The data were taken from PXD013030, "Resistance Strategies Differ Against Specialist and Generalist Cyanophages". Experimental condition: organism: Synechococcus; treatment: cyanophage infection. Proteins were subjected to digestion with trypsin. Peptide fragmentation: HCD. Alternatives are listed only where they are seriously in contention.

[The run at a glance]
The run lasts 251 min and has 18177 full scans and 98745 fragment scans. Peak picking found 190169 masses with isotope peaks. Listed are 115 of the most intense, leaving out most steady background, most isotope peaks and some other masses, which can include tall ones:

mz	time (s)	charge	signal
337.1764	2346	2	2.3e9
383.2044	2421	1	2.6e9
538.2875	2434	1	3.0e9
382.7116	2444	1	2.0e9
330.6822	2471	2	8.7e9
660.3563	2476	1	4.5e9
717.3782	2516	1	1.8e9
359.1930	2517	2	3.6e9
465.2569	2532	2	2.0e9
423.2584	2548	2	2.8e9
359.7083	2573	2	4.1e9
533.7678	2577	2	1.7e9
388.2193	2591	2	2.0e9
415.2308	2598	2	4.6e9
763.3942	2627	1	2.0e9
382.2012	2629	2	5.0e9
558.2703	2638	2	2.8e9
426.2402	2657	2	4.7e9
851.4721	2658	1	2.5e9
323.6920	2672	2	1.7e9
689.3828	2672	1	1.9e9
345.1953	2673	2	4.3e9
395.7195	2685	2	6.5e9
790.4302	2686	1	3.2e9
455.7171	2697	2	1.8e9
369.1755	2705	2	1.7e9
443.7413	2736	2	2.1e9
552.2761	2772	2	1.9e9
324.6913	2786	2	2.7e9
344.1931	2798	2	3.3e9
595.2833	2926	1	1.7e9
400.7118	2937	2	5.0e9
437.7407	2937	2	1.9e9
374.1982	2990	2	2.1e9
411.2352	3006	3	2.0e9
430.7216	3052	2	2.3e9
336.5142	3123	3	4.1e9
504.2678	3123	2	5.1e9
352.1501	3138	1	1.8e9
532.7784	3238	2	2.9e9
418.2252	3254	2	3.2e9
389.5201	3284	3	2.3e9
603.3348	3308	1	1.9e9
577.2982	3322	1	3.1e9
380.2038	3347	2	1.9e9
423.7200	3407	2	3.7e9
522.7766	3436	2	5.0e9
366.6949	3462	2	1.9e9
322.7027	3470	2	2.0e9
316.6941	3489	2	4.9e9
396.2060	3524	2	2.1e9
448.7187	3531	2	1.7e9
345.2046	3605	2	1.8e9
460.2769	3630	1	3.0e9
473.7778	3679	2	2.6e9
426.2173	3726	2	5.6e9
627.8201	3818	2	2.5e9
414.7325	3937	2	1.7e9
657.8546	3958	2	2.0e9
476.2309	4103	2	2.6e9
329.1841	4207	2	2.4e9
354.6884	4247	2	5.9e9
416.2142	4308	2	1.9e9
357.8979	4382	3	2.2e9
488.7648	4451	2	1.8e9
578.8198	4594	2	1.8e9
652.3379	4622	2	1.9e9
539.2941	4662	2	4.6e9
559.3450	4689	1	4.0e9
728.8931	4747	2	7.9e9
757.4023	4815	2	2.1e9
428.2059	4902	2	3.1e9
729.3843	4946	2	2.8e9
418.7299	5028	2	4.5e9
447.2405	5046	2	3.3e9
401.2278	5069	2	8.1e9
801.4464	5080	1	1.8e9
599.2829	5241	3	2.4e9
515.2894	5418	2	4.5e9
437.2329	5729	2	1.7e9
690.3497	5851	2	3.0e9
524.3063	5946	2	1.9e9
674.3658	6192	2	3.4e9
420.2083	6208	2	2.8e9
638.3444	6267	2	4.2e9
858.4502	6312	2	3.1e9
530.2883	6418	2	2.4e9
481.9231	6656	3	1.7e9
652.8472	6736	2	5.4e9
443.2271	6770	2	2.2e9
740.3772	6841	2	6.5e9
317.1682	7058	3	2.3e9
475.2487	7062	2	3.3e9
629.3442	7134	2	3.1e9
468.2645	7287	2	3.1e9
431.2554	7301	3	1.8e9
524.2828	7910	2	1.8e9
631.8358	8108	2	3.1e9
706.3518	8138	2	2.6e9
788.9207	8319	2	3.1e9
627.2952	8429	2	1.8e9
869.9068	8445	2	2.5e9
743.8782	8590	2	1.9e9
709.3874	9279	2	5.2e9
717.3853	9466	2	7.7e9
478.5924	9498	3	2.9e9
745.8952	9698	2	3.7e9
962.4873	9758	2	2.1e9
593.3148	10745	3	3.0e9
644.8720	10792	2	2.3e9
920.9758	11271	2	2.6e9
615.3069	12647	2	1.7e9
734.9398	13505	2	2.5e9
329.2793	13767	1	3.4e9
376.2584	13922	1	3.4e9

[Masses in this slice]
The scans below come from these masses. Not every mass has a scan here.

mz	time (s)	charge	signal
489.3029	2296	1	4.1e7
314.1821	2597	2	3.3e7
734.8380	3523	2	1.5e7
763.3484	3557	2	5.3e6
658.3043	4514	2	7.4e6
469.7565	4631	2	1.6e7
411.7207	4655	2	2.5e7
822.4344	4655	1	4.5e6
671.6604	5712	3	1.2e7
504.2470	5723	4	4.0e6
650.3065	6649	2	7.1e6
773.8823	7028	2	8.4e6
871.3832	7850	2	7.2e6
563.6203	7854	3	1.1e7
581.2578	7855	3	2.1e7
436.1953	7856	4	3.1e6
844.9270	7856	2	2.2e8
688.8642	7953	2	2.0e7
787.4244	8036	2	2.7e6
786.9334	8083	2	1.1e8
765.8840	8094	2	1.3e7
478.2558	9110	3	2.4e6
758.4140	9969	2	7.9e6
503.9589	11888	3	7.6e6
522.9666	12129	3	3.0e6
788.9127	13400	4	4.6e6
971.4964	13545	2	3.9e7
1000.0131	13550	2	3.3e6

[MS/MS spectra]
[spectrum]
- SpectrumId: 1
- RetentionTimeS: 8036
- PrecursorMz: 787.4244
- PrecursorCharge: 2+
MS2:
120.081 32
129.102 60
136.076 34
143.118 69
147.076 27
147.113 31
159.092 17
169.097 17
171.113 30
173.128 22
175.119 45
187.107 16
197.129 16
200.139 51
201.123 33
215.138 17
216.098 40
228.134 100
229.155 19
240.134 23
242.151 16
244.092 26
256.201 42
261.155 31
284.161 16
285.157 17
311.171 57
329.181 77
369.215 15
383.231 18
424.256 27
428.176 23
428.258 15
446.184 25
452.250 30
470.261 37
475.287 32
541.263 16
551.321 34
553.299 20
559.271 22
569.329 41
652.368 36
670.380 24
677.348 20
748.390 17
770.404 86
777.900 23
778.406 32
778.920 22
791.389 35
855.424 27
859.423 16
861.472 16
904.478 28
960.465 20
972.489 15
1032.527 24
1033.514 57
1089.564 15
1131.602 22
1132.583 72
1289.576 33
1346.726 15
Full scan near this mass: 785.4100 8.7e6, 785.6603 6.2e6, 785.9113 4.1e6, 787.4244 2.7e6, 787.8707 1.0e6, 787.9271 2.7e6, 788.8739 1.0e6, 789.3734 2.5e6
Fragment annotation:
* 147.113 = y1+ +K
* 261.155 = y2+ +N
* 475.287 = y4+ +TI
* 677.348 = y6+ +SN[Deamidated]
* 791.389 = y7+ +N
* 904.478 = y8+ +L
* 1033.514 = y9+ +E
* 1132.583 = y10+ +V
* 1346.726 = y12+ +TI
* 228.134 = b2+ +LN
* 329.181 = b3+ +T
* 670.380 = b6+ +IVE
* 129.102 = y1-H2O+
* 311.171 = b3-H2O+
* 424.256 = b4-H2O+
* 652.368 = b6-H2O+
* 200.139 = a2+
Possible peptides: {"LNTIVELNSN[Deamidated]TINK": "strong"}

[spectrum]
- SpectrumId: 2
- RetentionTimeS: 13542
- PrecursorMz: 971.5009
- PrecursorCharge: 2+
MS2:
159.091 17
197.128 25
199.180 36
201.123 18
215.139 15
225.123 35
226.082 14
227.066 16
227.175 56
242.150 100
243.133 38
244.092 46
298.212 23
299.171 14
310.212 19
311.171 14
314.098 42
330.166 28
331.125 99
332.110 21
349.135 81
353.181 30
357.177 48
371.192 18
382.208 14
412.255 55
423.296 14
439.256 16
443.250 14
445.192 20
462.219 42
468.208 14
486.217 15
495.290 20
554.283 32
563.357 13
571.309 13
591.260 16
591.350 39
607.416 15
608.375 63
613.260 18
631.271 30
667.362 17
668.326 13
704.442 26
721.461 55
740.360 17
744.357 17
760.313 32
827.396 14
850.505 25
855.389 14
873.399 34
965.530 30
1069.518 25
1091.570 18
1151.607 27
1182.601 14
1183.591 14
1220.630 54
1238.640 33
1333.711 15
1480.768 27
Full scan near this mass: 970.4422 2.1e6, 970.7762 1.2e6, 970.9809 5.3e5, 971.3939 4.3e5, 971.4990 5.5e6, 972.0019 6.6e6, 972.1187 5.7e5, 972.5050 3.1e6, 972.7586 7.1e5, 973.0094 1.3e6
Fragment annotation:
* 349.135 = y3+ +QDS
* 462.219 = y4+ +L
* 591.260 = y5+ +E
* 227.175 = b2+ +LL
* 298.212 = b3+ +A
* 412.255 = b4+ +N
* 608.375 = b6+ +PV
* 721.461 = b7+ +I
* 850.505 = b8+ +E
* 965.530 = b9+ +D
* 1151.607 = b10+ +W
* 1238.640 = b11+ +S
* 1480.768 = b13+ +LE
* 331.125 = y3-H2O+
* 332.110 = y3-NH3+
* 445.192 = y4-NH3+
* 591.350 = b6-NH3+
* 1220.630 = b11-H2O+
* 1333.711 = b12-H2O+
* 199.180 = a2+
* 197.128 = internal-PV
* 201.123 = internal-SL
* 215.139 = internal-IE-CO
* 225.123 = internal-IE-H2O
* 242.150 = internal-LQ
* 243.133 = internal-IE
* 244.092 = internal-QD
* 299.171 = internal-LAN
* 310.212 = internal-PVI
* 311.171 = internal-NPV
* 330.166 = internal-SLE
* 353.181 = internal-ELQ-H2O
* 357.177 = internal-LQD
* 371.192 = internal-ELQ
* 382.208 = internal-ANPV
* 439.256 = internal-PVIE
* 443.250 = internal-SLEL
* 486.217 = internal-ELQD
* 554.283 = internal-PVIED
* 740.360 = internal-PVIEDW
* 159.091 = immonium W
Possible peptides: {"LLANPVIEDWSLELQDS": "strong"}

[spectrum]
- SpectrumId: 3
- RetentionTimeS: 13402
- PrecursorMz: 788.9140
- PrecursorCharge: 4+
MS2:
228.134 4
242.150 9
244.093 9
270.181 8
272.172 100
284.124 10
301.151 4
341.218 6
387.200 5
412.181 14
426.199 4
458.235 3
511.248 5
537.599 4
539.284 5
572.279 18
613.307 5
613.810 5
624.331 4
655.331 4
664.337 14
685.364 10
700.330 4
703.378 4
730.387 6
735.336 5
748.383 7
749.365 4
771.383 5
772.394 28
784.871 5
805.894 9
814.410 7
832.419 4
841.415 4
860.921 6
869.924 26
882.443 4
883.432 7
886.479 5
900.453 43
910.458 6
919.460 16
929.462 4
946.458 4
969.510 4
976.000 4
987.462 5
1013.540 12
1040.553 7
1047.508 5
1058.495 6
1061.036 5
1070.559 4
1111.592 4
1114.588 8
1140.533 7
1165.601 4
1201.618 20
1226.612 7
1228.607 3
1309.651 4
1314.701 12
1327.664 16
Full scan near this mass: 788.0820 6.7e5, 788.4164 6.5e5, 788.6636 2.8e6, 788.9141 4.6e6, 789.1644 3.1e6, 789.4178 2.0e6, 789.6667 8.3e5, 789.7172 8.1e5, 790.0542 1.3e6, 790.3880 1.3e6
Fragment annotation:
* 272.172 = y2+ +PR
* 387.200 = y3+ +D
* 458.235 = y4+ +A
* 572.279 = y5+ +N
* 685.364 = y6+ +L
* 772.394 = y7+ +S
* 900.453 = y8+ +Q
* 1013.540 = y9+ +I
* 1114.588 = y10+ +T
* 1201.618 = y11+ +S
* 1314.701 = y12+ +L
* 270.181 = b3+ +VGI
* 341.218 = b4+ +A
* 969.510 = b10+
* 1040.553 = b11+ +A
* 1111.592 = b12+ +A
* 1226.612 = b13+ +D
* 613.810 = b13++
* 1327.664 = b14+ +T
* 664.337 = b14++
* 748.383 = b16++ +PA
* 805.894 = b17++ +D
* 869.924 = b18++ +Q
* 919.460 = b19++ +V
* 976.000 = b20++ +L
* 882.443 = y8-H2O+
* 883.432 = y8-NH3+
* 1309.651 = b14-H2O+
* 655.331 = b14-H2O++
* 860.921 = b18-H2O++
* 910.458 = b19-H2O++
* 1061.036 = b22-H2O++
* 228.134 = internal-QV
* 242.150 = internal-IQ
* 244.093 = internal-DQ
* 284.124 = internal-PAD
* 412.181 = internal-PADQ
* 511.248 = internal-PADQV
* 624.331 = internal-PADQVL
Possible peptides: {"VGIASYGAHLAADTPADQVLSTIQSLNADPR picked at isotope +1": "strong"}

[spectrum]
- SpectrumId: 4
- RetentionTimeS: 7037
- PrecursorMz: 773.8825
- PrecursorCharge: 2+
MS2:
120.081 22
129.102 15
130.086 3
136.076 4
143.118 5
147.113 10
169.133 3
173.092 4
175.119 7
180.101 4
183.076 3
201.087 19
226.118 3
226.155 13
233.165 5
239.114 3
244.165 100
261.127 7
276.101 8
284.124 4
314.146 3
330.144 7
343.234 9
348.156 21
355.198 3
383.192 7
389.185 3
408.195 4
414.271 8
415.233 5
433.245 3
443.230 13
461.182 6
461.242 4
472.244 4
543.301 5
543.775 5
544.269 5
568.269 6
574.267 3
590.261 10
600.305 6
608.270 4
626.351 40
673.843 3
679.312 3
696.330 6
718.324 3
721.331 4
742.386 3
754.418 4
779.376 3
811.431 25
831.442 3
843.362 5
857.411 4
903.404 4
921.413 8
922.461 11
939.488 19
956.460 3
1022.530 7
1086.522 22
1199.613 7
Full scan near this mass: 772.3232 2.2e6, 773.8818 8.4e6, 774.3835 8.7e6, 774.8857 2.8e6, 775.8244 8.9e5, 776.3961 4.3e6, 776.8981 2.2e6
Fragment annotation:
* 147.113 = y1+ +K
* 244.165 = y2+ +P
* 343.234 = y3+ +V
* 414.271 = y4+ +A
* 626.351 = y6+ +PD
* 811.431 = y8+ +GQ
* 939.488 = y9+ +Q
* 1086.522 = y10+ +M[Oxidation]
* 1199.613 = y11+ +L
* 600.305 = y11++
* 673.843 = y12++ +F
* 201.087 = b2+ +EA
* 348.156 = b3+ +F
* 461.242 = b4+ +L
* 608.270 = b5+ +M[Oxidation]
* 921.413 = b8+ +QGQ
* 129.102 = y1-H2O+
* 130.086 = y1-NH3+
* 226.155 = y2-H2O+
* 922.461 = y9-NH3+
* 1022.530 = y10-CH4SO+
* 183.076 = b2-H2O+
* 330.144 = b3-H2O+
* 443.230 = b4-H2O+
* 590.261 = b5-H2O+
* 718.324 = b6-H2O+
* 857.411 = b8-CH4SO+
* 903.404 = b8-H2O+
* 173.092 = a2+
* 433.245 = a4+
* 226.118 = internal-QP
* 261.127 = internal-LM[Oxidation]
* 276.101 = internal-M[Oxidation]Q
* 284.124 = internal-PDA
* 314.146 = internal-QGQ
* 383.192 = internal-PDAV
* 389.185 = internal-LM[Oxidation]Q
* 408.195 = internal-FLM[Oxidation]
* 461.182 = internal-M[Oxidation]QGQ
* 120.081 = immonium F
Possible peptides: {"EAFLM[Oxidation]QGQPDAVPK": "very strong"}

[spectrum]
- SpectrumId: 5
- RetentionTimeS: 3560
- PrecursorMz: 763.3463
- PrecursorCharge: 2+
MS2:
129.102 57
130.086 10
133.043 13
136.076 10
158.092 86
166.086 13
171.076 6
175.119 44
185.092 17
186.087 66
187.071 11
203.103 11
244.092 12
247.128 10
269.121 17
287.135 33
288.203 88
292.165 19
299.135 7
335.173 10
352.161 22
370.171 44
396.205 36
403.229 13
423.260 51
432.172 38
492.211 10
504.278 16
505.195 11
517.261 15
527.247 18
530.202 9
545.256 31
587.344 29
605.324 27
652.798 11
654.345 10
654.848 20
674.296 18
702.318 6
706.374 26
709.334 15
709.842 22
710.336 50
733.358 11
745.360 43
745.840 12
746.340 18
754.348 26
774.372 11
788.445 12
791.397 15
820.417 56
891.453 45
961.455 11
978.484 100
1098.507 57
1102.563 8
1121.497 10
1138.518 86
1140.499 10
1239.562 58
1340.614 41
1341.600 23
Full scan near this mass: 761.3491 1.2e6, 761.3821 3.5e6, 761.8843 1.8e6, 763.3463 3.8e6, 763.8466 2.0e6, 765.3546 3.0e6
Fragment annotation:
* 175.119 = y1+ +R
* 288.203 = y2+ +I
* 403.229 = y3+ +D
* 504.278 = y4+ +T
* 605.324 = y5+ +T
* 706.374 = y6+ +T
* 820.417 = y7+ +N
* 891.453 = y8+ +A
* 978.484 = y9+ +S
* 1138.518 = y10+ +C[Carbamidomethyl]
* 1239.562 = y11+ +T
* 1340.614 = y12+ +T
* 186.087 = b2+ +[Carbamidomethyl]-GA
* 287.135 = b3+ +T
* 961.455 = y9-NH3+
* 1121.497 = y10-NH3+
* 269.121 = b3-H2O+
* 370.171 = b4-H2O+
* 530.202 = b5-H2O+
* 158.092 = a2+
* 754.348 = parent-H2O++
* 185.092 = internal-TT-H2O
* 203.103 = internal-TT
* 133.043 = immonium C(cam)
Possible peptides: {"[Carbamidomethyl]-GATTC[Carbamidomethyl]SANTTTDIR": "moderate"}

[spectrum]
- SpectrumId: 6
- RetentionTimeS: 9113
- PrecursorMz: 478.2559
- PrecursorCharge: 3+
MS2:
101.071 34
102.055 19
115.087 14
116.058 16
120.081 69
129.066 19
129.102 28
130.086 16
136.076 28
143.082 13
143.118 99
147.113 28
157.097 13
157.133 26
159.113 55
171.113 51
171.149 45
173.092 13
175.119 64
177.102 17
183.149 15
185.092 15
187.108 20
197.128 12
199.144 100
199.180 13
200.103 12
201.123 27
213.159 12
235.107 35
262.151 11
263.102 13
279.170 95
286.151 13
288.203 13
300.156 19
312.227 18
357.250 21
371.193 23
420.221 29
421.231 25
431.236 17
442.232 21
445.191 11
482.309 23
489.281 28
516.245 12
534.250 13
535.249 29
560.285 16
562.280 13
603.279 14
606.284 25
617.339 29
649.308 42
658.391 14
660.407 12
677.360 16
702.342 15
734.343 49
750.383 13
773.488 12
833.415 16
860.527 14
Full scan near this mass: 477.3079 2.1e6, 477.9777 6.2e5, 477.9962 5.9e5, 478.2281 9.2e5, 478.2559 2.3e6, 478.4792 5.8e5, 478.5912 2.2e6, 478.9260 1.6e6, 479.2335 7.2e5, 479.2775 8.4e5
Fragment annotation:
* 175.119 = y1+ +R
* 262.151 = y2+ +S
* 489.281 = y5+ +GGL
* 617.339 = y7+ +GA
* 603.279 = b5+
* 702.342 = b6+ +V
* 102.055 = immonium E
* 136.076 = immonium Y
Possible peptides: {"NPYEVVIGAGGLSR picked at isotope +1": "weak"}

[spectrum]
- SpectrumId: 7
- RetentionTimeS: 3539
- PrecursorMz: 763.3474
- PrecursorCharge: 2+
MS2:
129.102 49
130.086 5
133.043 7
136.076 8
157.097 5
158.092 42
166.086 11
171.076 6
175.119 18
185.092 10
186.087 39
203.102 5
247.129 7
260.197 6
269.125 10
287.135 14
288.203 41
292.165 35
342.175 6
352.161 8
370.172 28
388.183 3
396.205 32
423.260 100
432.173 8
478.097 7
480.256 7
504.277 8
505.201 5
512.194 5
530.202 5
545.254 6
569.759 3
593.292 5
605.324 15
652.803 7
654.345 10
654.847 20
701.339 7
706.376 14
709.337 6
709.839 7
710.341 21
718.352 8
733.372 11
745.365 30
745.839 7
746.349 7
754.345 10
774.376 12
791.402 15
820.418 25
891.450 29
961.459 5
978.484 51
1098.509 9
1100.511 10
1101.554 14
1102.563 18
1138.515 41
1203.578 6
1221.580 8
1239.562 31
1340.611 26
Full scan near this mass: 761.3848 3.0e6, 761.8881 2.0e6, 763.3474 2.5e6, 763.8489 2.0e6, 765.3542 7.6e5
Fragment annotation:
* 175.119 = y1+ +R
* 288.203 = y2+ +I
* 504.277 = y4+ +TD
* 605.324 = y5+ +T
* 706.376 = y6+ +T
* 820.418 = y7+ +N
* 891.450 = y8+ +A
* 978.484 = y9+ +S
* 1138.515 = y10+ +C[Carbamidomethyl]
* 569.759 = y10++
* 1239.562 = y11+ +T
* 1340.611 = y12+ +T
* 186.087 = b2+ +[Carbamidomethyl]-GA
* 287.135 = b3+ +T
* 388.183 = b4+ +T
* 961.459 = y9-NH3+
* 269.125 = b3-H2O+
* 370.172 = b4-H2O+
* 530.202 = b5-H2O+
* 158.092 = a2+
* 754.345 = parent-H2O++
* 185.092 = internal-TT-H2O
* 203.102 = internal-TT
* 133.043 = immonium C(cam)
Possible peptides: {"[Carbamidomethyl]-GATTC[Carbamidomethyl]SANTTTDIR": "moderate"}

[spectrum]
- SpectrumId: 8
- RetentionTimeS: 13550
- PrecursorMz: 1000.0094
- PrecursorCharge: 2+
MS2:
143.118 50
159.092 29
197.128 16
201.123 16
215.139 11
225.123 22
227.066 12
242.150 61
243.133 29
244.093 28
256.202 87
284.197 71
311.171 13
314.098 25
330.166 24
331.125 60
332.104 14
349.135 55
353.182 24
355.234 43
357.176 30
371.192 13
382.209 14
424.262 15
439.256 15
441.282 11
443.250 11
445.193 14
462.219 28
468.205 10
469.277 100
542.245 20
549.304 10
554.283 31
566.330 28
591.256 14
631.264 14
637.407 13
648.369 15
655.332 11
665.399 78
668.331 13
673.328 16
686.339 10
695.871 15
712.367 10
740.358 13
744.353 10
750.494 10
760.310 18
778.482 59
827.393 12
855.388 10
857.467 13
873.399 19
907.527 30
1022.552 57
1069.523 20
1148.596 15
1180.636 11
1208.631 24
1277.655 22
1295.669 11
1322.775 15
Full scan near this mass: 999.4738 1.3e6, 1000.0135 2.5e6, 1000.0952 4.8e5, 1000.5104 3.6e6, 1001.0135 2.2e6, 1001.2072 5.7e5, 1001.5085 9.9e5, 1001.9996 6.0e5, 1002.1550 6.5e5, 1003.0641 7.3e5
Against scan 2, this peptide measures about 57.02 Da heavier. Shared peaks include scan 2's y3+ and y4+. Moved by the same mass: scan 2's b2+ to 284.197, b3+ to 355.234, b4+ to 469.277, b6+ to 665.399, b7+ to 778.482.
Fragment annotation:
* 349.135 = y3+ +QDS
* 462.219 = y4+ +L
* 284.197 = b2+ +[Carbamidomethyl]-LL
* 355.234 = b3+ +A
* 469.277 = b4+ +N
* 566.330 = b5+ +P
* 665.399 = b6+ +V
* 778.482 = b7+ +I
* 907.527 = b8+ +E
* 1022.552 = b9+ +D
* 1208.631 = b10+ +W
* 1295.669 = b11+ +S
* 331.125 = y3-H2O+
* 445.193 = y4-NH3+
* 686.339 = y6-H2O+
* 549.304 = b5-NH3+
* 648.369 = b6-NH3+
* 1277.655 = b11-H2O+
* 143.118 = a1+
* 256.202 = a2+
* 441.282 = a4+
* 637.407 = a6+
* 1180.636 = a10+
* 197.128 = internal-PV
* 201.123 = internal-SL
* 215.139 = internal-IE-CO
* 225.123 = internal-IE-H2O
* 242.150 = internal-LQ
* 243.133 = internal-IE
* 244.093 = internal-QD
* 311.171 = internal-NPV
* 330.166 = internal-SLE
* 353.182 = internal-ELQ-H2O
* 357.176 = internal-LQD
* 371.192 = internal-ELQ
* 382.209 = internal-ANPV
* 439.256 = internal-PVIE
* 443.250 = internal-SLEL
* 554.283 = internal-PVIED
* 740.358 = internal-PVIEDW
* 159.092 = immonium W
Possible peptides: {"[Carbamidomethyl]-LLANPVIEDWSLELQDS": "moderate"}

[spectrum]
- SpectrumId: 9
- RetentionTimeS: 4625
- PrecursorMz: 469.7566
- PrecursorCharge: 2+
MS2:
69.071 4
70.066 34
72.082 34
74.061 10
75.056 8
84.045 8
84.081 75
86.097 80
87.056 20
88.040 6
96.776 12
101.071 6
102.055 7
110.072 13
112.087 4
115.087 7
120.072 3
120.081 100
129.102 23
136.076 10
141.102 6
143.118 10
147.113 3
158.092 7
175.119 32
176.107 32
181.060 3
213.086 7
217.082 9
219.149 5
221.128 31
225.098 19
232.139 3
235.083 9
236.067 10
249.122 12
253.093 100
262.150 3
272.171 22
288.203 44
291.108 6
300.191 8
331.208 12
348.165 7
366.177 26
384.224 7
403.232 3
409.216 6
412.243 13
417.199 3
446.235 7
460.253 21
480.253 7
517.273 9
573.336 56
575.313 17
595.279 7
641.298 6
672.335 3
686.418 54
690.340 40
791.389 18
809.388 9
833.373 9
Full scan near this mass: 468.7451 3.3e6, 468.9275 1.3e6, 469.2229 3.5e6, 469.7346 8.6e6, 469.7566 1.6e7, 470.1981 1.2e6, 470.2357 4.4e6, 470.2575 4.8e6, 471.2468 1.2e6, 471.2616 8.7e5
Fragment annotation:
* 175.119 = y1+ +R
* 232.139 = y2+ +G
* 331.208 = y3+ +V
* 460.253 = y4+ +E
* 573.336 = y5+ +L
* 686.418 = y6+ +L
* 412.243 = y7++ +H
* 253.093 = b2+ +DH
* 366.177 = b3+ +L
* 158.092 = y1-NH3+
* 235.083 = b2-H2O+
* 348.165 = b3-H2O+
* 88.040 = a1+
* 225.098 = a2+
* 72.082 = immonium V
* 84.045 = immonium E-H2O
* 86.097 = immonium L/I
* 102.055 = immonium E
* 110.072 = immonium H
* 112.087 = immonium R-NH3
Possible peptides: {"DHLLEVGR": "very strong"}
Likely co-fragmented peptide: FTDTADLR (2+, m/z 469.73): b2+ 249.122, y2+ 288.203, y3+ 403.232, y5+ 575.313, y6+ 690.340, y7+ 791.389

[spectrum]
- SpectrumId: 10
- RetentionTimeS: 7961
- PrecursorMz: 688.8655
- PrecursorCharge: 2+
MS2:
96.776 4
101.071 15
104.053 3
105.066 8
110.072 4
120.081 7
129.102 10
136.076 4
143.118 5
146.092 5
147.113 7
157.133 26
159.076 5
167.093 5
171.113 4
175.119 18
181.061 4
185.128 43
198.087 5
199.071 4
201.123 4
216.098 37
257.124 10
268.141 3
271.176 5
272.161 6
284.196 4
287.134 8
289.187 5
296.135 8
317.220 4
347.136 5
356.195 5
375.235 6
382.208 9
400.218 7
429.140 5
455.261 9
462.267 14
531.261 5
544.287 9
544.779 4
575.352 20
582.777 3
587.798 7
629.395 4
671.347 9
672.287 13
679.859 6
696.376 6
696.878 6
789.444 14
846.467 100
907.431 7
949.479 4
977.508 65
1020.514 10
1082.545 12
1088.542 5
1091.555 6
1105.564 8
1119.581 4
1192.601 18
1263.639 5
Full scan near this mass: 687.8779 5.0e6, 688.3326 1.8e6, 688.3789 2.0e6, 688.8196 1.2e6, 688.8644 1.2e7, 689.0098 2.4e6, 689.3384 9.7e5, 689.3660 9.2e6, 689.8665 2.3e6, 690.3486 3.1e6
Fragment annotation:
* 175.119 = y1+ +R
* 375.235 = y3+ +TV
* 462.267 = y4+ +S
* 575.352 = y5+ +L
* 789.444 = y7+ +VD
* 846.467 = y8+ +G
* 977.508 = y9+ +M
* 1105.564 = y10+ +Q
* 1192.601 = y11+ +S
* 1263.639 = y12+ +A
* 185.128 = b2+ +LA
* 272.161 = b3+ +S
* 400.218 = b4+ +Q
* 531.261 = b5+ +M
* 1088.542 = y10-NH3+
* 544.287 = y10-H2O++
* 544.779 = y10-NH3++
* 587.798 = y11-H2O++
* 382.208 = b4-H2O+
* 157.133 = a2+
* 679.859 = parent-H2O++
* 159.076 = internal-AS
* 198.087 = internal-SQ-H2O
* 201.123 = internal-LS
* 216.098 = internal-SQ
* 287.134 = internal-ASQ
* 347.136 = internal-SQM
* 101.071 = immonium Q
* 104.053 = immonium M
Possible peptides: {"LASQMGVDLSTVR": "very strong"}

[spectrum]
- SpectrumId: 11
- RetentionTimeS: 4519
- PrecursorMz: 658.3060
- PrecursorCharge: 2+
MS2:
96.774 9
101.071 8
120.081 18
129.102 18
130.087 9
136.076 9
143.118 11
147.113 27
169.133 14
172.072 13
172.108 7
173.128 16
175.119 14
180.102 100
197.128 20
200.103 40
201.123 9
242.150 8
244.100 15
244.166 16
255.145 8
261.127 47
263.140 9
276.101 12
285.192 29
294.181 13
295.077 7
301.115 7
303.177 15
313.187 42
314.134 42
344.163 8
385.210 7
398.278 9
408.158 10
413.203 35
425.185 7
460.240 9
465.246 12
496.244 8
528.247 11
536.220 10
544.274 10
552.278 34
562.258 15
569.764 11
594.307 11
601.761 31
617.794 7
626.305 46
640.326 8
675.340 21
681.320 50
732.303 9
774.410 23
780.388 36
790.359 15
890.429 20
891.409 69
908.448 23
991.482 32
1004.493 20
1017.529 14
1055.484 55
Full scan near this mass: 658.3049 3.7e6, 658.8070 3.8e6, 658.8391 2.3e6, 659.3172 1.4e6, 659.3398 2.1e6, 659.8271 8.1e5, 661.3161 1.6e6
Fragment annotation:
* 147.113 = y1+ +K
* 294.181 = y2+ +F
* 465.246 = y4+ +GN
* 552.278 = y5+ +S
* 681.320 = y6+ +E
* 780.388 = y7+ +V
* 908.448 = y8+ +Q
* 1055.484 = y9+ +M[Oxidation]
* 528.247 = y9++
* 601.761 = y10++ +M[Oxidation]
* 261.127 = b2+ +LM[Oxidation]
* 408.158 = b3+ +M[Oxidation]
* 536.220 = b4+ +Q
* 129.102 = y1-H2O+
* 130.087 = y1-NH3+
* 890.429 = y8-H2O+
* 991.482 = y9-CH4SO+
* 496.244 = y9-CH4SO++
* 569.764 = y10-CH4SO++
* 197.128 = b2-CH4SO+
* 344.163 = b3-CH4SO+
* 626.305 = parent-CH4SO++
* 101.071 = immonium Q
* 120.081 = immonium F
Possible peptides: {"LM[Oxidation]M[Oxidation]QVESGNFK": "very strong"}

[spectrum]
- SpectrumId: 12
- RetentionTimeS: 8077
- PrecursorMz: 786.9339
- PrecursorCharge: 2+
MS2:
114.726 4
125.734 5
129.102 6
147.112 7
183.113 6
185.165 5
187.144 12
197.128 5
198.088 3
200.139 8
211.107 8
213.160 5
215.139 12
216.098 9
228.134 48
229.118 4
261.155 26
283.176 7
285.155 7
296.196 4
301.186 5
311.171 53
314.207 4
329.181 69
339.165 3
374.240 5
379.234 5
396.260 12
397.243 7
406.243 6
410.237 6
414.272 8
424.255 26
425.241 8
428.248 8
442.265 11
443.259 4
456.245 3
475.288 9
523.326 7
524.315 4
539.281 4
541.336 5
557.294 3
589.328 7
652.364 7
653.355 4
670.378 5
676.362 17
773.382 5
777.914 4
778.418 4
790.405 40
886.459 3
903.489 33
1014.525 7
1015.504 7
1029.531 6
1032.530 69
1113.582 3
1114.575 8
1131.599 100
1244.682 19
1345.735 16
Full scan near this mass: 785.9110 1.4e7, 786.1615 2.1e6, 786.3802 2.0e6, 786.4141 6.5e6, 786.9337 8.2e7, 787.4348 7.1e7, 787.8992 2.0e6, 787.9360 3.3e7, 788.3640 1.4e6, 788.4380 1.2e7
Relative to scan 1, the neutral mass is about 0.98 Da lighter. Recurring here: that scan's b2+, b3+, b6+, y1+, y2+ and y4+. Shifted by that mass: that scan's y6+ to 676.362, y7+ to 790.405, y8+ to 903.489, y9+ to 1032.530, y10+ to 1131.599.
Fragment annotation:
* 147.112 = y1+ +K
* 261.155 = y2+ +N
* 374.240 = y3+ +I
* 475.288 = y4+ +T
* 589.328 = y5+ +N
* 676.362 = y6+ +S
* 790.405 = y7+ +N
* 903.489 = y8+ +L
* 1032.530 = y9+ +E
* 1131.599 = y10+ +V
* 1244.682 = y11+ +I
* 1345.735 = y12+ +T
* 228.134 = b2+ +LN
* 329.181 = b3+ +T
* 442.265 = b4+ +I
* 541.336 = b5+ +V
* 670.378 = b6+ +E
* 129.102 = y1-H2O+
* 773.382 = y7-NH3+
* 886.459 = y8-NH3+
* 1014.525 = y9-H2O+
* 1015.504 = y9-NH3+
* 1113.582 = y10-H2O+
* 1114.575 = y10-NH3+
* 557.294 = y10-H2O++
* 211.107 = b2-NH3+
* 311.171 = b3-H2O+
* 424.255 = b4-H2O+
* 425.241 = b4-NH3+
* 523.326 = b5-H2O+
* 652.364 = b6-H2O+
* 653.355 = b6-NH3+
* 200.139 = a2+
* 301.186 = a3+
* 414.272 = a4+
* 778.418 = parent-NH3++
* 185.165 = internal-IV-CO
* 187.144 = internal-TI-CO
* 197.128 = internal-TI-H2O
* 198.088 = internal-NT-H2O
* 213.160 = internal-IV
* 215.139 = internal-TI
* 216.098 = internal-NT
* 229.118 = internal-VE
* 296.196 = internal-TIV-H2O
* 314.207 = internal-TIV
* 428.248 = internal-NTIV
* 456.245 = internal-VELN
Possible peptides: {"LNTIVELNSNTINK": "very strong"}

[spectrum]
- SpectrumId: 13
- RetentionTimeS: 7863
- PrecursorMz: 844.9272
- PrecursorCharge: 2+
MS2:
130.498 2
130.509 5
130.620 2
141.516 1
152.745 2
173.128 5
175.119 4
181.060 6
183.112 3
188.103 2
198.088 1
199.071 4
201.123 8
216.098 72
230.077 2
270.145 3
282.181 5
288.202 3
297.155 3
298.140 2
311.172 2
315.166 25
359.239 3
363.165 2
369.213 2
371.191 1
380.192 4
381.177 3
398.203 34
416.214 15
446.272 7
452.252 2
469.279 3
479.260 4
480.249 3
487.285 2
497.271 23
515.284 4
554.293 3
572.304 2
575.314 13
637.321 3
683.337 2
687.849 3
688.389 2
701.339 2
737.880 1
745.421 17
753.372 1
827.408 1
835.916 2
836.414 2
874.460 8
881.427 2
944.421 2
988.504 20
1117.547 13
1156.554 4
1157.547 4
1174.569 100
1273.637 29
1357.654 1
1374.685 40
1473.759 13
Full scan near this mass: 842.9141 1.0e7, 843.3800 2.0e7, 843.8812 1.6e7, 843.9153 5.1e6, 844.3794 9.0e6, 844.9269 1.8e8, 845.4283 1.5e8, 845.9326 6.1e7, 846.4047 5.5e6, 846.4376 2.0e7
Fragment annotation:
* 175.119 = y1+ +R
* 288.202 = y2+ +L
* 359.239 = y3+ +A
* 446.272 = y4+ +S
* 575.314 = y5+ +E
* 745.421 = y7+ +GI
* 874.460 = y8+ +E
* 988.504 = y9+ +N
* 1117.547 = y10+ +E
* 1174.569 = y11+ +G
* 1273.637 = y12+ +V
* 637.321 = y12++
* 1374.685 = y13+ +T
* 687.849 = y13++
* 1473.759 = y14+ +V
* 216.098 = b2+ +SQ
* 315.166 = b3+ +V
* 416.214 = b4+ +T
* 515.284 = b5+ +V
* 572.304 = b6+ +G
* 701.339 = b7+ +E
* 1156.554 = y11-H2O+
* 1157.547 = y11-NH3+
* 1357.654 = y13-NH3+
* 198.088 = b2-H2O+
* 199.071 = b2-NH3+
* 297.155 = b3-H2O+
* 298.140 = b3-NH3+
* 398.203 = b4-H2O+
* 497.271 = b5-H2O+
* 554.293 = b6-H2O+
* 683.337 = b7-H2O+
* 188.103 = a2+
* 487.285 = a5+
* 835.916 = parent-H2O++
* 836.414 = parent-NH3++
* 173.128 = internal-VT-CO
* 183.112 = internal-VT-H2O
* 201.123 = internal-VT
Possible peptides: {"SQVTVGENEGIESALR": "very strong"}

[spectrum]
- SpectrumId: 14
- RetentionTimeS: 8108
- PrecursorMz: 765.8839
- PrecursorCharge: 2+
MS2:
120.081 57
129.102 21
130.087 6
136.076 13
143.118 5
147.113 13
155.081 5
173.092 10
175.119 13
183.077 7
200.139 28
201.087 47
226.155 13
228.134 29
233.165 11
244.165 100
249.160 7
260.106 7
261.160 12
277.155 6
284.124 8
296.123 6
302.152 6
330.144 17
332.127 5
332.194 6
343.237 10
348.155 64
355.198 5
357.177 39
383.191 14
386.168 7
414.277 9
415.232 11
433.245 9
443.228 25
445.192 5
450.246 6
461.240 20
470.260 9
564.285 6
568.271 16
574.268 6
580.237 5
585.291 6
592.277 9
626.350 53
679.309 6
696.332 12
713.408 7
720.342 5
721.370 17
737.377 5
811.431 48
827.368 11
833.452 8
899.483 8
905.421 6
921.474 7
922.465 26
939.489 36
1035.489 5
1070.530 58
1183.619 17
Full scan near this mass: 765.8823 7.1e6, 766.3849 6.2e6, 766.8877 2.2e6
Relative to scan 4, the neutral mass is about 16.00 Da lighter. Recurring here: that scan's b3+, b4+, y1+, y2+, y3+, y6+, y8+ and y9+. Shifted by that mass: scan 4's b5+ to 592.277, b8+ to 905.421, y10+ to 1070.530, y11+ to 1183.619.
Fragment annotation:
* 147.113 = y1+ +K
* 244.165 = y2+ +P
* 343.237 = y3+ +V
* 626.350 = y6+ +PDA
* 811.431 = y8+ +GQ
* 939.489 = y9+ +Q
* 1070.530 = y10+ +M
* 1183.619 = y11+ +L
* 201.087 = b2+ +EA
* 348.155 = b3+ +F
* 461.240 = b4+ +L
* 592.277 = b5+ +M
* 720.342 = b6+ +Q
* 905.421 = b8+ +GQ
* 129.102 = y1-H2O+
* 130.087 = y1-NH3+
* 226.155 = y2-H2O+
* 737.377 = y7-NH3+
* 921.474 = y9-H2O+
* 922.465 = y9-NH3+
* 183.077 = b2-H2O+
* 330.144 = b3-H2O+
* 443.228 = b4-H2O+
* 574.268 = b5-H2O+
* 173.092 = a2+
* 433.245 = a4+
* 564.285 = a5+
* 233.165 = internal-FL-CO
* 260.106 = internal-MQ
* 261.160 = internal-FL
* 284.124 = internal-PDA
* 332.194 = internal-AFL
* 383.191 = internal-PDAV
* 120.081 = immonium F
Possible peptides: {"EAFLMQGQPDAVPK": "very strong"}

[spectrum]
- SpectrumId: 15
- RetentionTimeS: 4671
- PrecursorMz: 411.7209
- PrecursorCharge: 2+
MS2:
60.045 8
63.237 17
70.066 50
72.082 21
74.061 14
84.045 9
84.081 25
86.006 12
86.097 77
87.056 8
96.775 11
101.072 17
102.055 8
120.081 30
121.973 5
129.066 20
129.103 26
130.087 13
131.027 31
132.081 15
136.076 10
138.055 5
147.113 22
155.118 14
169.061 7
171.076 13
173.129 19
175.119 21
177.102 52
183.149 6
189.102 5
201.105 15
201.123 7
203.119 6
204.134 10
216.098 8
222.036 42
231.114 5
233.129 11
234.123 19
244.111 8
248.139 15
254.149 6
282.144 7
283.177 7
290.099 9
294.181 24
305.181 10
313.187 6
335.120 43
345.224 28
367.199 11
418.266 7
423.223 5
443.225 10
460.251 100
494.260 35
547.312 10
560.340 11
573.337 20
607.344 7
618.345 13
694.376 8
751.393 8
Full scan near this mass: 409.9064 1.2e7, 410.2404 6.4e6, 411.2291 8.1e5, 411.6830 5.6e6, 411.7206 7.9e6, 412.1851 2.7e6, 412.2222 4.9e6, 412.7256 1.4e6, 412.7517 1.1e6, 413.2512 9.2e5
Fragment annotation:
* 147.113 = y1+ +K
* 294.181 = y2+ +F
* 423.223 = y3+ +E
* 494.260 = y4+ +A
* 607.344 = y5+ +I
* 694.376 = y6+ +S
* 751.393 = y7+ +G
* 129.066 = b2+ +AG
* 216.098 = b3+ +S
* 129.103 = y1-H2O+
* 130.087 = y1-NH3+
* 367.199 = y7-H2O++
* 101.072 = a2+
* 60.045 = immonium S
* 84.045 = immonium E-H2O
* 84.081 = immonium K-NH3
* 86.097 = immonium L/I
* 102.055 = immonium E
* 120.081 = immonium F
Possible peptides: {"AGSIAEFK": "very strong"}

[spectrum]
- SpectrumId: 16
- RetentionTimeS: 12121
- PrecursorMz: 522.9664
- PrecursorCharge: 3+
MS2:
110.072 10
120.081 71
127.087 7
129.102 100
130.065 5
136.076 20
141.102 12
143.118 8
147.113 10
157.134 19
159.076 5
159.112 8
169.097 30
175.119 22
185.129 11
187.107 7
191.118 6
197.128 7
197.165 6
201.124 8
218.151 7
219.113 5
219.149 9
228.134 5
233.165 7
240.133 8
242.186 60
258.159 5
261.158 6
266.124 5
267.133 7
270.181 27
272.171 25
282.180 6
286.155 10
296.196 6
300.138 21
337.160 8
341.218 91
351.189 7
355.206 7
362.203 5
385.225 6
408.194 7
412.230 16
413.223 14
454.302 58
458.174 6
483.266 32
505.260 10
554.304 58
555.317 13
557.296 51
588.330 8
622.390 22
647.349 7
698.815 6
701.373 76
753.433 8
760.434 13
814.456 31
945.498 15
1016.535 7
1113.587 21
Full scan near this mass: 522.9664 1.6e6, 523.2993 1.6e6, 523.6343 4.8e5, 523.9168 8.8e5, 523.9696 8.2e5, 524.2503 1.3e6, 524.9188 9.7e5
Fragment annotation:
* 147.113 = y1+ +K
* 218.151 = y2+ +A
* 355.206 = y3+ +H
* 412.230 = y4+ +G
* 483.266 = y5+ +A
* 554.304 = y6+ +A
* 701.373 = y7+ +F
* 351.189 = y7++
* 814.456 = y8+ +L
* 945.498 = y9+ +M
* 1016.535 = y10+ +A
* 1113.587 = y11+ +P
* 557.296 = y11++
* 270.181 = b2+ +[Carbamidomethyl]-VL
* 341.218 = b3+ +A
* 454.302 = b4+ +I
* 622.390 = b6+ +PA
* 753.433 = b7+ +M
* 201.124 = y2-NH3+
* 129.102 = a1+
* 242.186 = a2+
* 141.102 = internal-PA-CO
* 157.134 = internal-LA-CO
* 169.097 = internal-PA
* 185.129 = internal-LA
* 191.118 = internal-FA-CO
* 219.113 = internal-FA
* 233.165 = internal-LF-CO
* 261.158 = internal-LF
* 266.124 = internal-AGH
* 282.180 = internal-AIP
* 300.138 = internal-PAM
* 337.160 = internal-AAGH
* 413.223 = internal-IPAM
* 110.072 = immonium H
* 120.081 = immonium F
Possible peptides: {"[Carbamidomethyl]-VLAIPAMLFAAGHAK": "moderate"}

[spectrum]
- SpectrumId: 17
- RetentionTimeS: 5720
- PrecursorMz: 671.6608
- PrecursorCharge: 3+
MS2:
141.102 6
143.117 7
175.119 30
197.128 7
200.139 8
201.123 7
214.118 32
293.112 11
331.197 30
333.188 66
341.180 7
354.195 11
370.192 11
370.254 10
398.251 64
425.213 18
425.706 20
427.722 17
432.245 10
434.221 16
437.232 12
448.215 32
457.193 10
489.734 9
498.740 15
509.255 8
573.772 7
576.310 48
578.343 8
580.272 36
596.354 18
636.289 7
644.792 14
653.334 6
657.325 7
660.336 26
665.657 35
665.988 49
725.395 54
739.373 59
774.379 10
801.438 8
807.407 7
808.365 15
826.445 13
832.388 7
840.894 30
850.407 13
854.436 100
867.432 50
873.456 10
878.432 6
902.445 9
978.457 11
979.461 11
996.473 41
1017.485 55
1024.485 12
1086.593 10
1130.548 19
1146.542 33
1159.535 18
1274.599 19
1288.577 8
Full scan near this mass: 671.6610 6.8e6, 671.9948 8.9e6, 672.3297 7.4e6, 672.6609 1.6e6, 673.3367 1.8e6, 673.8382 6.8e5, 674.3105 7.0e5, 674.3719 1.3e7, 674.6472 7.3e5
Fragment annotation:
* 175.119 = y1+ +R
* 333.188 = y3+ +GT
* 448.215 = y4+ +D
* 576.310 = y5+ +K
* 739.373 = y6+ +Y
* 370.192 = y6++
* 867.432 = y7+ +Q
* 434.221 = y7++
* 996.473 = y8+ +E
* 498.740 = y8++
* 1159.535 = y9+ +Y
* 580.272 = y9++
* 1288.577 = y10+ +E
* 644.792 = y10++
* 808.365 = y13++ +PTE
* 398.251 = b4+
* 596.354 = b6+ +PT
* 725.395 = b7+ +E
* 854.436 = b8+ +E
* 427.722 = b8++
* 509.255 = b9++ +Y
* 1146.542 = b10+ +E
* 573.772 = b10++
* 1274.599 = b11+ +Q
* 840.894 = b14++ +YKD
* 850.407 = y7-NH3+
* 425.213 = y7-H2O++
* 425.706 = y7-NH3++
* 978.457 = y8-H2O+
* 489.734 = y8-H2O++
* 578.343 = b6-H2O+
* 354.195 = b7-H2O++
* 774.379 = b13-H2O++
* 832.388 = b14-NH3++
* 370.254 = a4+
* 826.445 = a8+
* 665.657 = parent-H2O+++
* 665.988 = parent-NH3+++
* 293.112 = internal-EY
* 457.193 = internal-PTEE
* 979.461 = y8-H2O+ M+1
Possible peptides: {"RAGIPTEEYEQYKDGTR": "very strong"}

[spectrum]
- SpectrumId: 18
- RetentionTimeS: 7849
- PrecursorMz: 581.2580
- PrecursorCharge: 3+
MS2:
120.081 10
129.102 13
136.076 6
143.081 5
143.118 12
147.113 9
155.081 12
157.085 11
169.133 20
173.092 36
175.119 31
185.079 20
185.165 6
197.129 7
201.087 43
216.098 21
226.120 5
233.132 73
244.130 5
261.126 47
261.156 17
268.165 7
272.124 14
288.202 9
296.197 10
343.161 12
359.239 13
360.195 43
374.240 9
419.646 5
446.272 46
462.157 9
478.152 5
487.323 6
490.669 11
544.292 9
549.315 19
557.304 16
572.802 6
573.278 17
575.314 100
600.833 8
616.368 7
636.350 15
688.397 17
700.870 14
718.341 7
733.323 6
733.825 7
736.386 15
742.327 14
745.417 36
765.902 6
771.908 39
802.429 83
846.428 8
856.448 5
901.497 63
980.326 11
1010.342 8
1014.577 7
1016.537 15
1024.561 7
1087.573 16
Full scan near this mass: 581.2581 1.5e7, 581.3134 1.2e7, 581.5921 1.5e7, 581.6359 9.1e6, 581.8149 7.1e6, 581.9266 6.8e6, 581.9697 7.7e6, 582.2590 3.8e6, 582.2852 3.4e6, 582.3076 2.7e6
Compared with scan 13, the neutral mass is about 52.91 Da heavier. Recurring here: that scan's b2+, y1+, y2+, y3+, y4+, y5+ and y7+.
Fragment annotation:
* 175.119 = y1+ +R
* 288.202 = y2+ +L
* 359.239 = y3+ +A
* 446.272 = y4+ +S
* 575.314 = y5+ +E
* 688.397 = y6+ +I
* 745.417 = y7+ +G
* 216.098 = b2+ +SQ
* 557.304 = y5-H2O+
* 856.448 = y8-H2O+
Possible peptides: {"SQVTVGENEGIESALR + an iron(III) ion in place of three protons (+52.911 Da) (site open)": "strong"}

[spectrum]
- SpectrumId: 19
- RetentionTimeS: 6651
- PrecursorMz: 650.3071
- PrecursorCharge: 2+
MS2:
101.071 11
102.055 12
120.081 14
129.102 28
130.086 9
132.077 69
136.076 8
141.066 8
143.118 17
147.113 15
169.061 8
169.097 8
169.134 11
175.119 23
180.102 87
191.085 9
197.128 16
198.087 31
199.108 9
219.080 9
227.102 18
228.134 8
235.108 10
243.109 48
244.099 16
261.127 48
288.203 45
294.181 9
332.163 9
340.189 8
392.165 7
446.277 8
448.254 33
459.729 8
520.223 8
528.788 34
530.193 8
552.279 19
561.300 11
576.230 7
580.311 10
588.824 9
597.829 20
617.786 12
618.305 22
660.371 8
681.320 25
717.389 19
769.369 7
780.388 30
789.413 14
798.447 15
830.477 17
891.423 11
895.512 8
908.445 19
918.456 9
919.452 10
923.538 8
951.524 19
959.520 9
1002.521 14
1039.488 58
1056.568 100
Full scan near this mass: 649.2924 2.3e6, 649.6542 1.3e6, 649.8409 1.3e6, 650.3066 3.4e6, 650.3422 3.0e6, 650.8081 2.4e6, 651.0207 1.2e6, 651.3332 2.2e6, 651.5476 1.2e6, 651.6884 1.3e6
Against scan 11, the neutral mass is about 16.00 Da lighter. The peaks in common include that scan's b2+, y1+, y2+, y5+, y6+, y7+ and y8+. Shifted by that mass: scan 11's b3+ to 392.165, b4+ to 520.223, y9+ to 1039.488.
Fragment annotation:
* 147.113 = y1+ +K
* 294.181 = y2+ +F
* 552.279 = y5+ +SGN
* 681.320 = y6+ +E
* 780.388 = y7+ +V
* 908.445 = y8+ +Q
* 1039.488 = y9+ +M
* 261.127 = b2+ +LM[Oxidation]
* 392.165 = b3+ +M
* 520.223 = b4+ +Q
* 129.102 = y1-H2O+
* 130.086 = y1-NH3+
* 891.423 = y8-NH3+
* 197.128 = b2-CH4SO+
* 618.305 = parent-CH4SO++
* 101.071 = immonium Q
* 102.055 = immonium E
* 120.081 = immonium F
Possible peptides: {"LM[Oxidation]MQVESGNFK": "very strong"}

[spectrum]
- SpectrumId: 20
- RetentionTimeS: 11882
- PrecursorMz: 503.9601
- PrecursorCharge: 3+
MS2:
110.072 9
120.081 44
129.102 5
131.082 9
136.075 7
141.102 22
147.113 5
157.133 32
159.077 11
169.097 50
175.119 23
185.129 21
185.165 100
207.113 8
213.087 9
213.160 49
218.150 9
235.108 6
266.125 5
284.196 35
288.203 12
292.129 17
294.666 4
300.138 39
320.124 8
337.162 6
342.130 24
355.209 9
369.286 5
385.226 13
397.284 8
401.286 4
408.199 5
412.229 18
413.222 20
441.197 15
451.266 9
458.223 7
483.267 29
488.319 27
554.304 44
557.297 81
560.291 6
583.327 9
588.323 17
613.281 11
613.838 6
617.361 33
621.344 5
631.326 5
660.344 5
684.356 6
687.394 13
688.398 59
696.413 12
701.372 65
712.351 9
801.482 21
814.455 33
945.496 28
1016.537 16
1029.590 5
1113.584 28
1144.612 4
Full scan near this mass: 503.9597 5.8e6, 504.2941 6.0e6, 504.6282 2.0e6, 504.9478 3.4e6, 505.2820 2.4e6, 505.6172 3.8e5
Fragment annotation:
* 147.113 = y1+ +K
* 218.150 = y2+ +A
* 355.209 = y3+ +H
* 412.229 = y4+ +G
* 483.267 = y5+ +A
* 554.304 = y6+ +A
* 701.372 = y7+ +F
* 814.455 = y8+ +L
* 945.496 = y9+ +M
* 1016.537 = y10+ +A
* 1113.584 = y11+ +P
* 557.297 = y11++
* 613.838 = y12++ +I
* 213.160 = b2+ +VL
* 284.196 = b3+ +A
* 397.284 = b4+ +I
* 696.413 = b7+ +PAM
* 129.102 = y1-H2O+
* 185.165 = a2+
* 369.286 = a4+
* 141.102 = internal-PA-CO
* 157.133 = internal-LA-CO
* 169.097 = internal-PA
* 185.129 = internal-LA
* 266.125 = internal-AGH
* 300.138 = internal-PAM
* 337.162 = internal-AAGH
* 413.222 = internal-IPAM
* 560.291 = internal-PAMLF
* 631.326 = internal-PAMLFA
* 110.072 = immonium H
* 120.081 = immonium F
Possible peptides: {"VLAIPAMLFAAGHAK": "very strong"}
Likely co-fragmented peptide: SALPDEVLAESLIR (3+, m/z 504.95): b2+ 159.077, y1+ 175.119, y2+ 288.203, y3+ 401.286, y4+ 488.319, b6+ 613.281, y5+ 617.361, y6+ 688.398, b7+ 712.351, y7+ 801.482, y9+ 1029.590, y10+ 1144.612

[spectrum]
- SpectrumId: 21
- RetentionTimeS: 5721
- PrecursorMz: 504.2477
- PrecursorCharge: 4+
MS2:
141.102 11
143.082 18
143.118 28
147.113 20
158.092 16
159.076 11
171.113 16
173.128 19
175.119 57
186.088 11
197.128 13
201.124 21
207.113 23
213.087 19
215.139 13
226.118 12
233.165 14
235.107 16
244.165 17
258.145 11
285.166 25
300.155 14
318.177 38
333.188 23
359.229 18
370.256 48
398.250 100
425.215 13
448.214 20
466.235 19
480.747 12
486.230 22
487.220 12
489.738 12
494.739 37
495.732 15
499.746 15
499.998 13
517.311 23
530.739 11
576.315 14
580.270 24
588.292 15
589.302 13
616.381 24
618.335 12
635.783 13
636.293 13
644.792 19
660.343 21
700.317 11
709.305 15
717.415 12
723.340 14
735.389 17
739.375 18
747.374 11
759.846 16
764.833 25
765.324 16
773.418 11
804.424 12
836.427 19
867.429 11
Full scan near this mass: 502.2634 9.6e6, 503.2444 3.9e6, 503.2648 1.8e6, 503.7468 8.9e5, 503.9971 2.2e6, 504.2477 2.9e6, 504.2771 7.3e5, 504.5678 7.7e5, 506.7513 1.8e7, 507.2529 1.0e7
Fragment annotation:
* 175.119 = y1+ +R
* 333.188 = y3+ +GT
* 448.214 = y4+ +D
* 576.315 = y5+ +K
* 739.375 = y6+ +Y
* 867.429 = y7+ +Q
* 580.270 = y9++ +YE
* 644.792 = y10++ +E
* 709.305 = y11++ +E
* 759.846 = y12++ +T
* 285.166 = b3+ +RAG
* 398.250 = b4+ +I
* 158.092 = y1-NH3+
* 425.215 = y7-H2O++
* 489.738 = y8-H2O++
* 635.783 = y10-H2O++
* 700.317 = y11-H2O++
* 836.427 = b8-H2O+
* 370.256 = a4+
* 499.746 = parent-NH3++++
* 499.998 = parent-NH3++++ M+1
Possible peptides: {"RAGIPTEEYEQYKDGTR picked at isotope +1": "very strong"}

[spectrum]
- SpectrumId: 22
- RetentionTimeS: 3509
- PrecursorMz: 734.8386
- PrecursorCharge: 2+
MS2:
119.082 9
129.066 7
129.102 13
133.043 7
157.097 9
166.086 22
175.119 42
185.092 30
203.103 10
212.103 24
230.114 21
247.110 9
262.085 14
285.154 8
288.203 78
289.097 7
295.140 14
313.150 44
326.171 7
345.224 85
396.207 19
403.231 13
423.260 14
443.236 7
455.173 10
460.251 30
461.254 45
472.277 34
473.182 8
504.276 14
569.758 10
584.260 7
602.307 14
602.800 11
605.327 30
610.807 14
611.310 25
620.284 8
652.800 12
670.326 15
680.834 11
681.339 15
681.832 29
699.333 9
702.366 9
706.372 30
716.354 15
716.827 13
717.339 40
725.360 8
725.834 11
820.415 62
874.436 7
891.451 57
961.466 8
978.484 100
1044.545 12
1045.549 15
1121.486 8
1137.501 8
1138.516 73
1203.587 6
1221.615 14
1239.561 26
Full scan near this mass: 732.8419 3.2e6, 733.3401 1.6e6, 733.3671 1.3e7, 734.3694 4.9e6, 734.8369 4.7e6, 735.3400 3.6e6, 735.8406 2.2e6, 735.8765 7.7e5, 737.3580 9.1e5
Fragment annotation:
* 175.119 = y1+ +R
* 288.203 = y2+ +I
* 403.231 = y3+ +D
* 504.276 = y4+ +T
* 605.327 = y5+ +T
* 706.372 = y6+ +T
* 820.415 = y7+ +N
* 891.451 = y8+ +A
* 978.484 = y9+ +S
* 1138.516 = y10+ +C[Carbamidomethyl]
* 569.758 = y10++
* 1239.561 = y11+ +T
* 620.284 = y11++
* 129.066 = b2+ +GA
* 230.114 = b3+ +T
* 961.466 = y9-NH3+
* 1121.486 = y10-NH3+
* 212.103 = b3-H2O+
* 313.150 = b4-H2O+
* 473.182 = b5-H2O+
* 725.834 = parent-H2O++
* 185.092 = internal-TT-H2O
* 203.103 = internal-TT
* 262.085 = internal-TC[Carbamidomethyl]
* 133.043 = immonium C(cam)
Possible peptides: {"GATTC[Carbamidomethyl]SANTTTDIR": "very strong"}

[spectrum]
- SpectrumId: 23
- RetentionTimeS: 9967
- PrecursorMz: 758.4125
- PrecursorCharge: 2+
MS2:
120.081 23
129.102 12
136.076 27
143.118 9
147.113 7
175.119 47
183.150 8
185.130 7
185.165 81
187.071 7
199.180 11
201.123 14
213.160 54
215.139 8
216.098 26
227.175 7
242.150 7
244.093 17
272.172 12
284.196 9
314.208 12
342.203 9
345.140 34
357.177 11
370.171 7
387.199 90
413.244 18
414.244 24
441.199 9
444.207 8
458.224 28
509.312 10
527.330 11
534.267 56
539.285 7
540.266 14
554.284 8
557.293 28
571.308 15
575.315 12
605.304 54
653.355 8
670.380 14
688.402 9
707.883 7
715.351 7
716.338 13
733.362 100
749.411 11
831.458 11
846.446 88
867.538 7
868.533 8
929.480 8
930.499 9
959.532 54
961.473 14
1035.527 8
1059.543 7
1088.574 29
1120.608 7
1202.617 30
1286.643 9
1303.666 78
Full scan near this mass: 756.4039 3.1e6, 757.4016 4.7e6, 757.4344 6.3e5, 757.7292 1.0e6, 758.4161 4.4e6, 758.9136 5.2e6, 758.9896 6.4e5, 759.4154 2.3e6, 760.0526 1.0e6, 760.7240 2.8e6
Fragment annotation:
* 175.119 = y1+ +R
* 387.199 = y3+ +PD
* 534.267 = y4+ +F
* 605.304 = y5+ +A
* 733.362 = y6+ +Q
* 846.446 = y7+ +I
* 959.532 = y8+ +L
* 1088.574 = y9+ +E
* 1202.617 = y10+ +N
* 1303.666 = y11+ +T
* 213.160 = b2+ +IV
* 314.208 = b3+ +T
* 557.293 = b5+ +NE
* 670.380 = b6+ +L
* 370.171 = y3-NH3+
* 715.351 = y6-H2O+
* 716.338 = y6-NH3+
* 1286.643 = y11-NH3+
* 539.285 = b5-H2O+
* 540.266 = b5-NH3+
* 653.355 = b6-NH3+
* 185.165 = a2+
* 749.411 = parent-H2O++
* 199.180 = internal-LI-CO
* 201.123 = internal-VT
* 216.098 = internal-TN
* 227.175 = internal-LI
* 242.150 = internal-IQ
* 244.093 = internal-NE
* 345.140 = internal-TNE
* 357.177 = internal-NEL
* 444.207 = internal-VTNE
* 458.224 = internal-TNEL
* 120.081 = immonium F
Possible peptides: {"IVTNELIQAFPDR": "very strong"}

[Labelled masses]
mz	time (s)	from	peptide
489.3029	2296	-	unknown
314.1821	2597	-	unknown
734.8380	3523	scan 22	GATTC[Carbamidomethyl]SANTTTDIR
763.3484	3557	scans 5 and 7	[Carbamidomethyl]-GATTC[Carbamidomethyl]SANTTTDIR (uncertain)
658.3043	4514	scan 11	LM[Oxidation]M[Oxidation]QVESGNFK
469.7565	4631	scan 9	DHLLEVGR
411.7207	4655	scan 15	AGSIAEFK
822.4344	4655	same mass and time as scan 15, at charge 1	AGSIAEFK
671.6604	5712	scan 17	RAGIPTEEYEQYKDGTR
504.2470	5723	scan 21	RAGIPTEEYEQYKDGTR picked at isotope +1
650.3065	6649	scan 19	LM[Oxidation]MQVESGNFK
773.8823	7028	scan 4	EAFLM[Oxidation]QGQPDAVPK
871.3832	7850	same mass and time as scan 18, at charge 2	SQVTVGENEGIESALR and an iron(III) ion in place of three protons (+52.911 Da), position not fixed by the fragments
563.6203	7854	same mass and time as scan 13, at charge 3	SQVTVGENEGIESALR
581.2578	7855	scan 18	SQVTVGENEGIESALR and an iron(III) ion in place of three protons (+52.911 Da), position not fixed by the fragments
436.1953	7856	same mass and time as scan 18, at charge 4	SQVTVGENEGIESALR, carrying an iron(III) ion in place of three protons (+52.911 Da) at an undetermined site
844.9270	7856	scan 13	SQVTVGENEGIESALR
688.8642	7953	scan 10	LASQMGVDLSTVR
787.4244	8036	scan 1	LNTIVELNSN[Deamidated]TINK
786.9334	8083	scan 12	LNTIVELNSNTINK
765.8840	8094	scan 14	EAFLMQGQPDAVPK
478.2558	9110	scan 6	NPYEVVIGAGGLSR picked at isotope +1 (uncertain)
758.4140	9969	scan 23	IVTNELIQAFPDR
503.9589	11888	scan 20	VLAIPAMLFAAGHAK
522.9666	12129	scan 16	[Carbamidomethyl]-VLAIPAMLFAAGHAK (uncertain)
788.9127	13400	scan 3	VGIASYGAHLAADTPADQVLSTIQSLNADPR picked at isotope +1
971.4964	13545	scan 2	LLANPVIEDWSLELQDS
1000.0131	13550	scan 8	[Carbamidomethyl]-LLANPVIEDWSLELQDS (uncertain)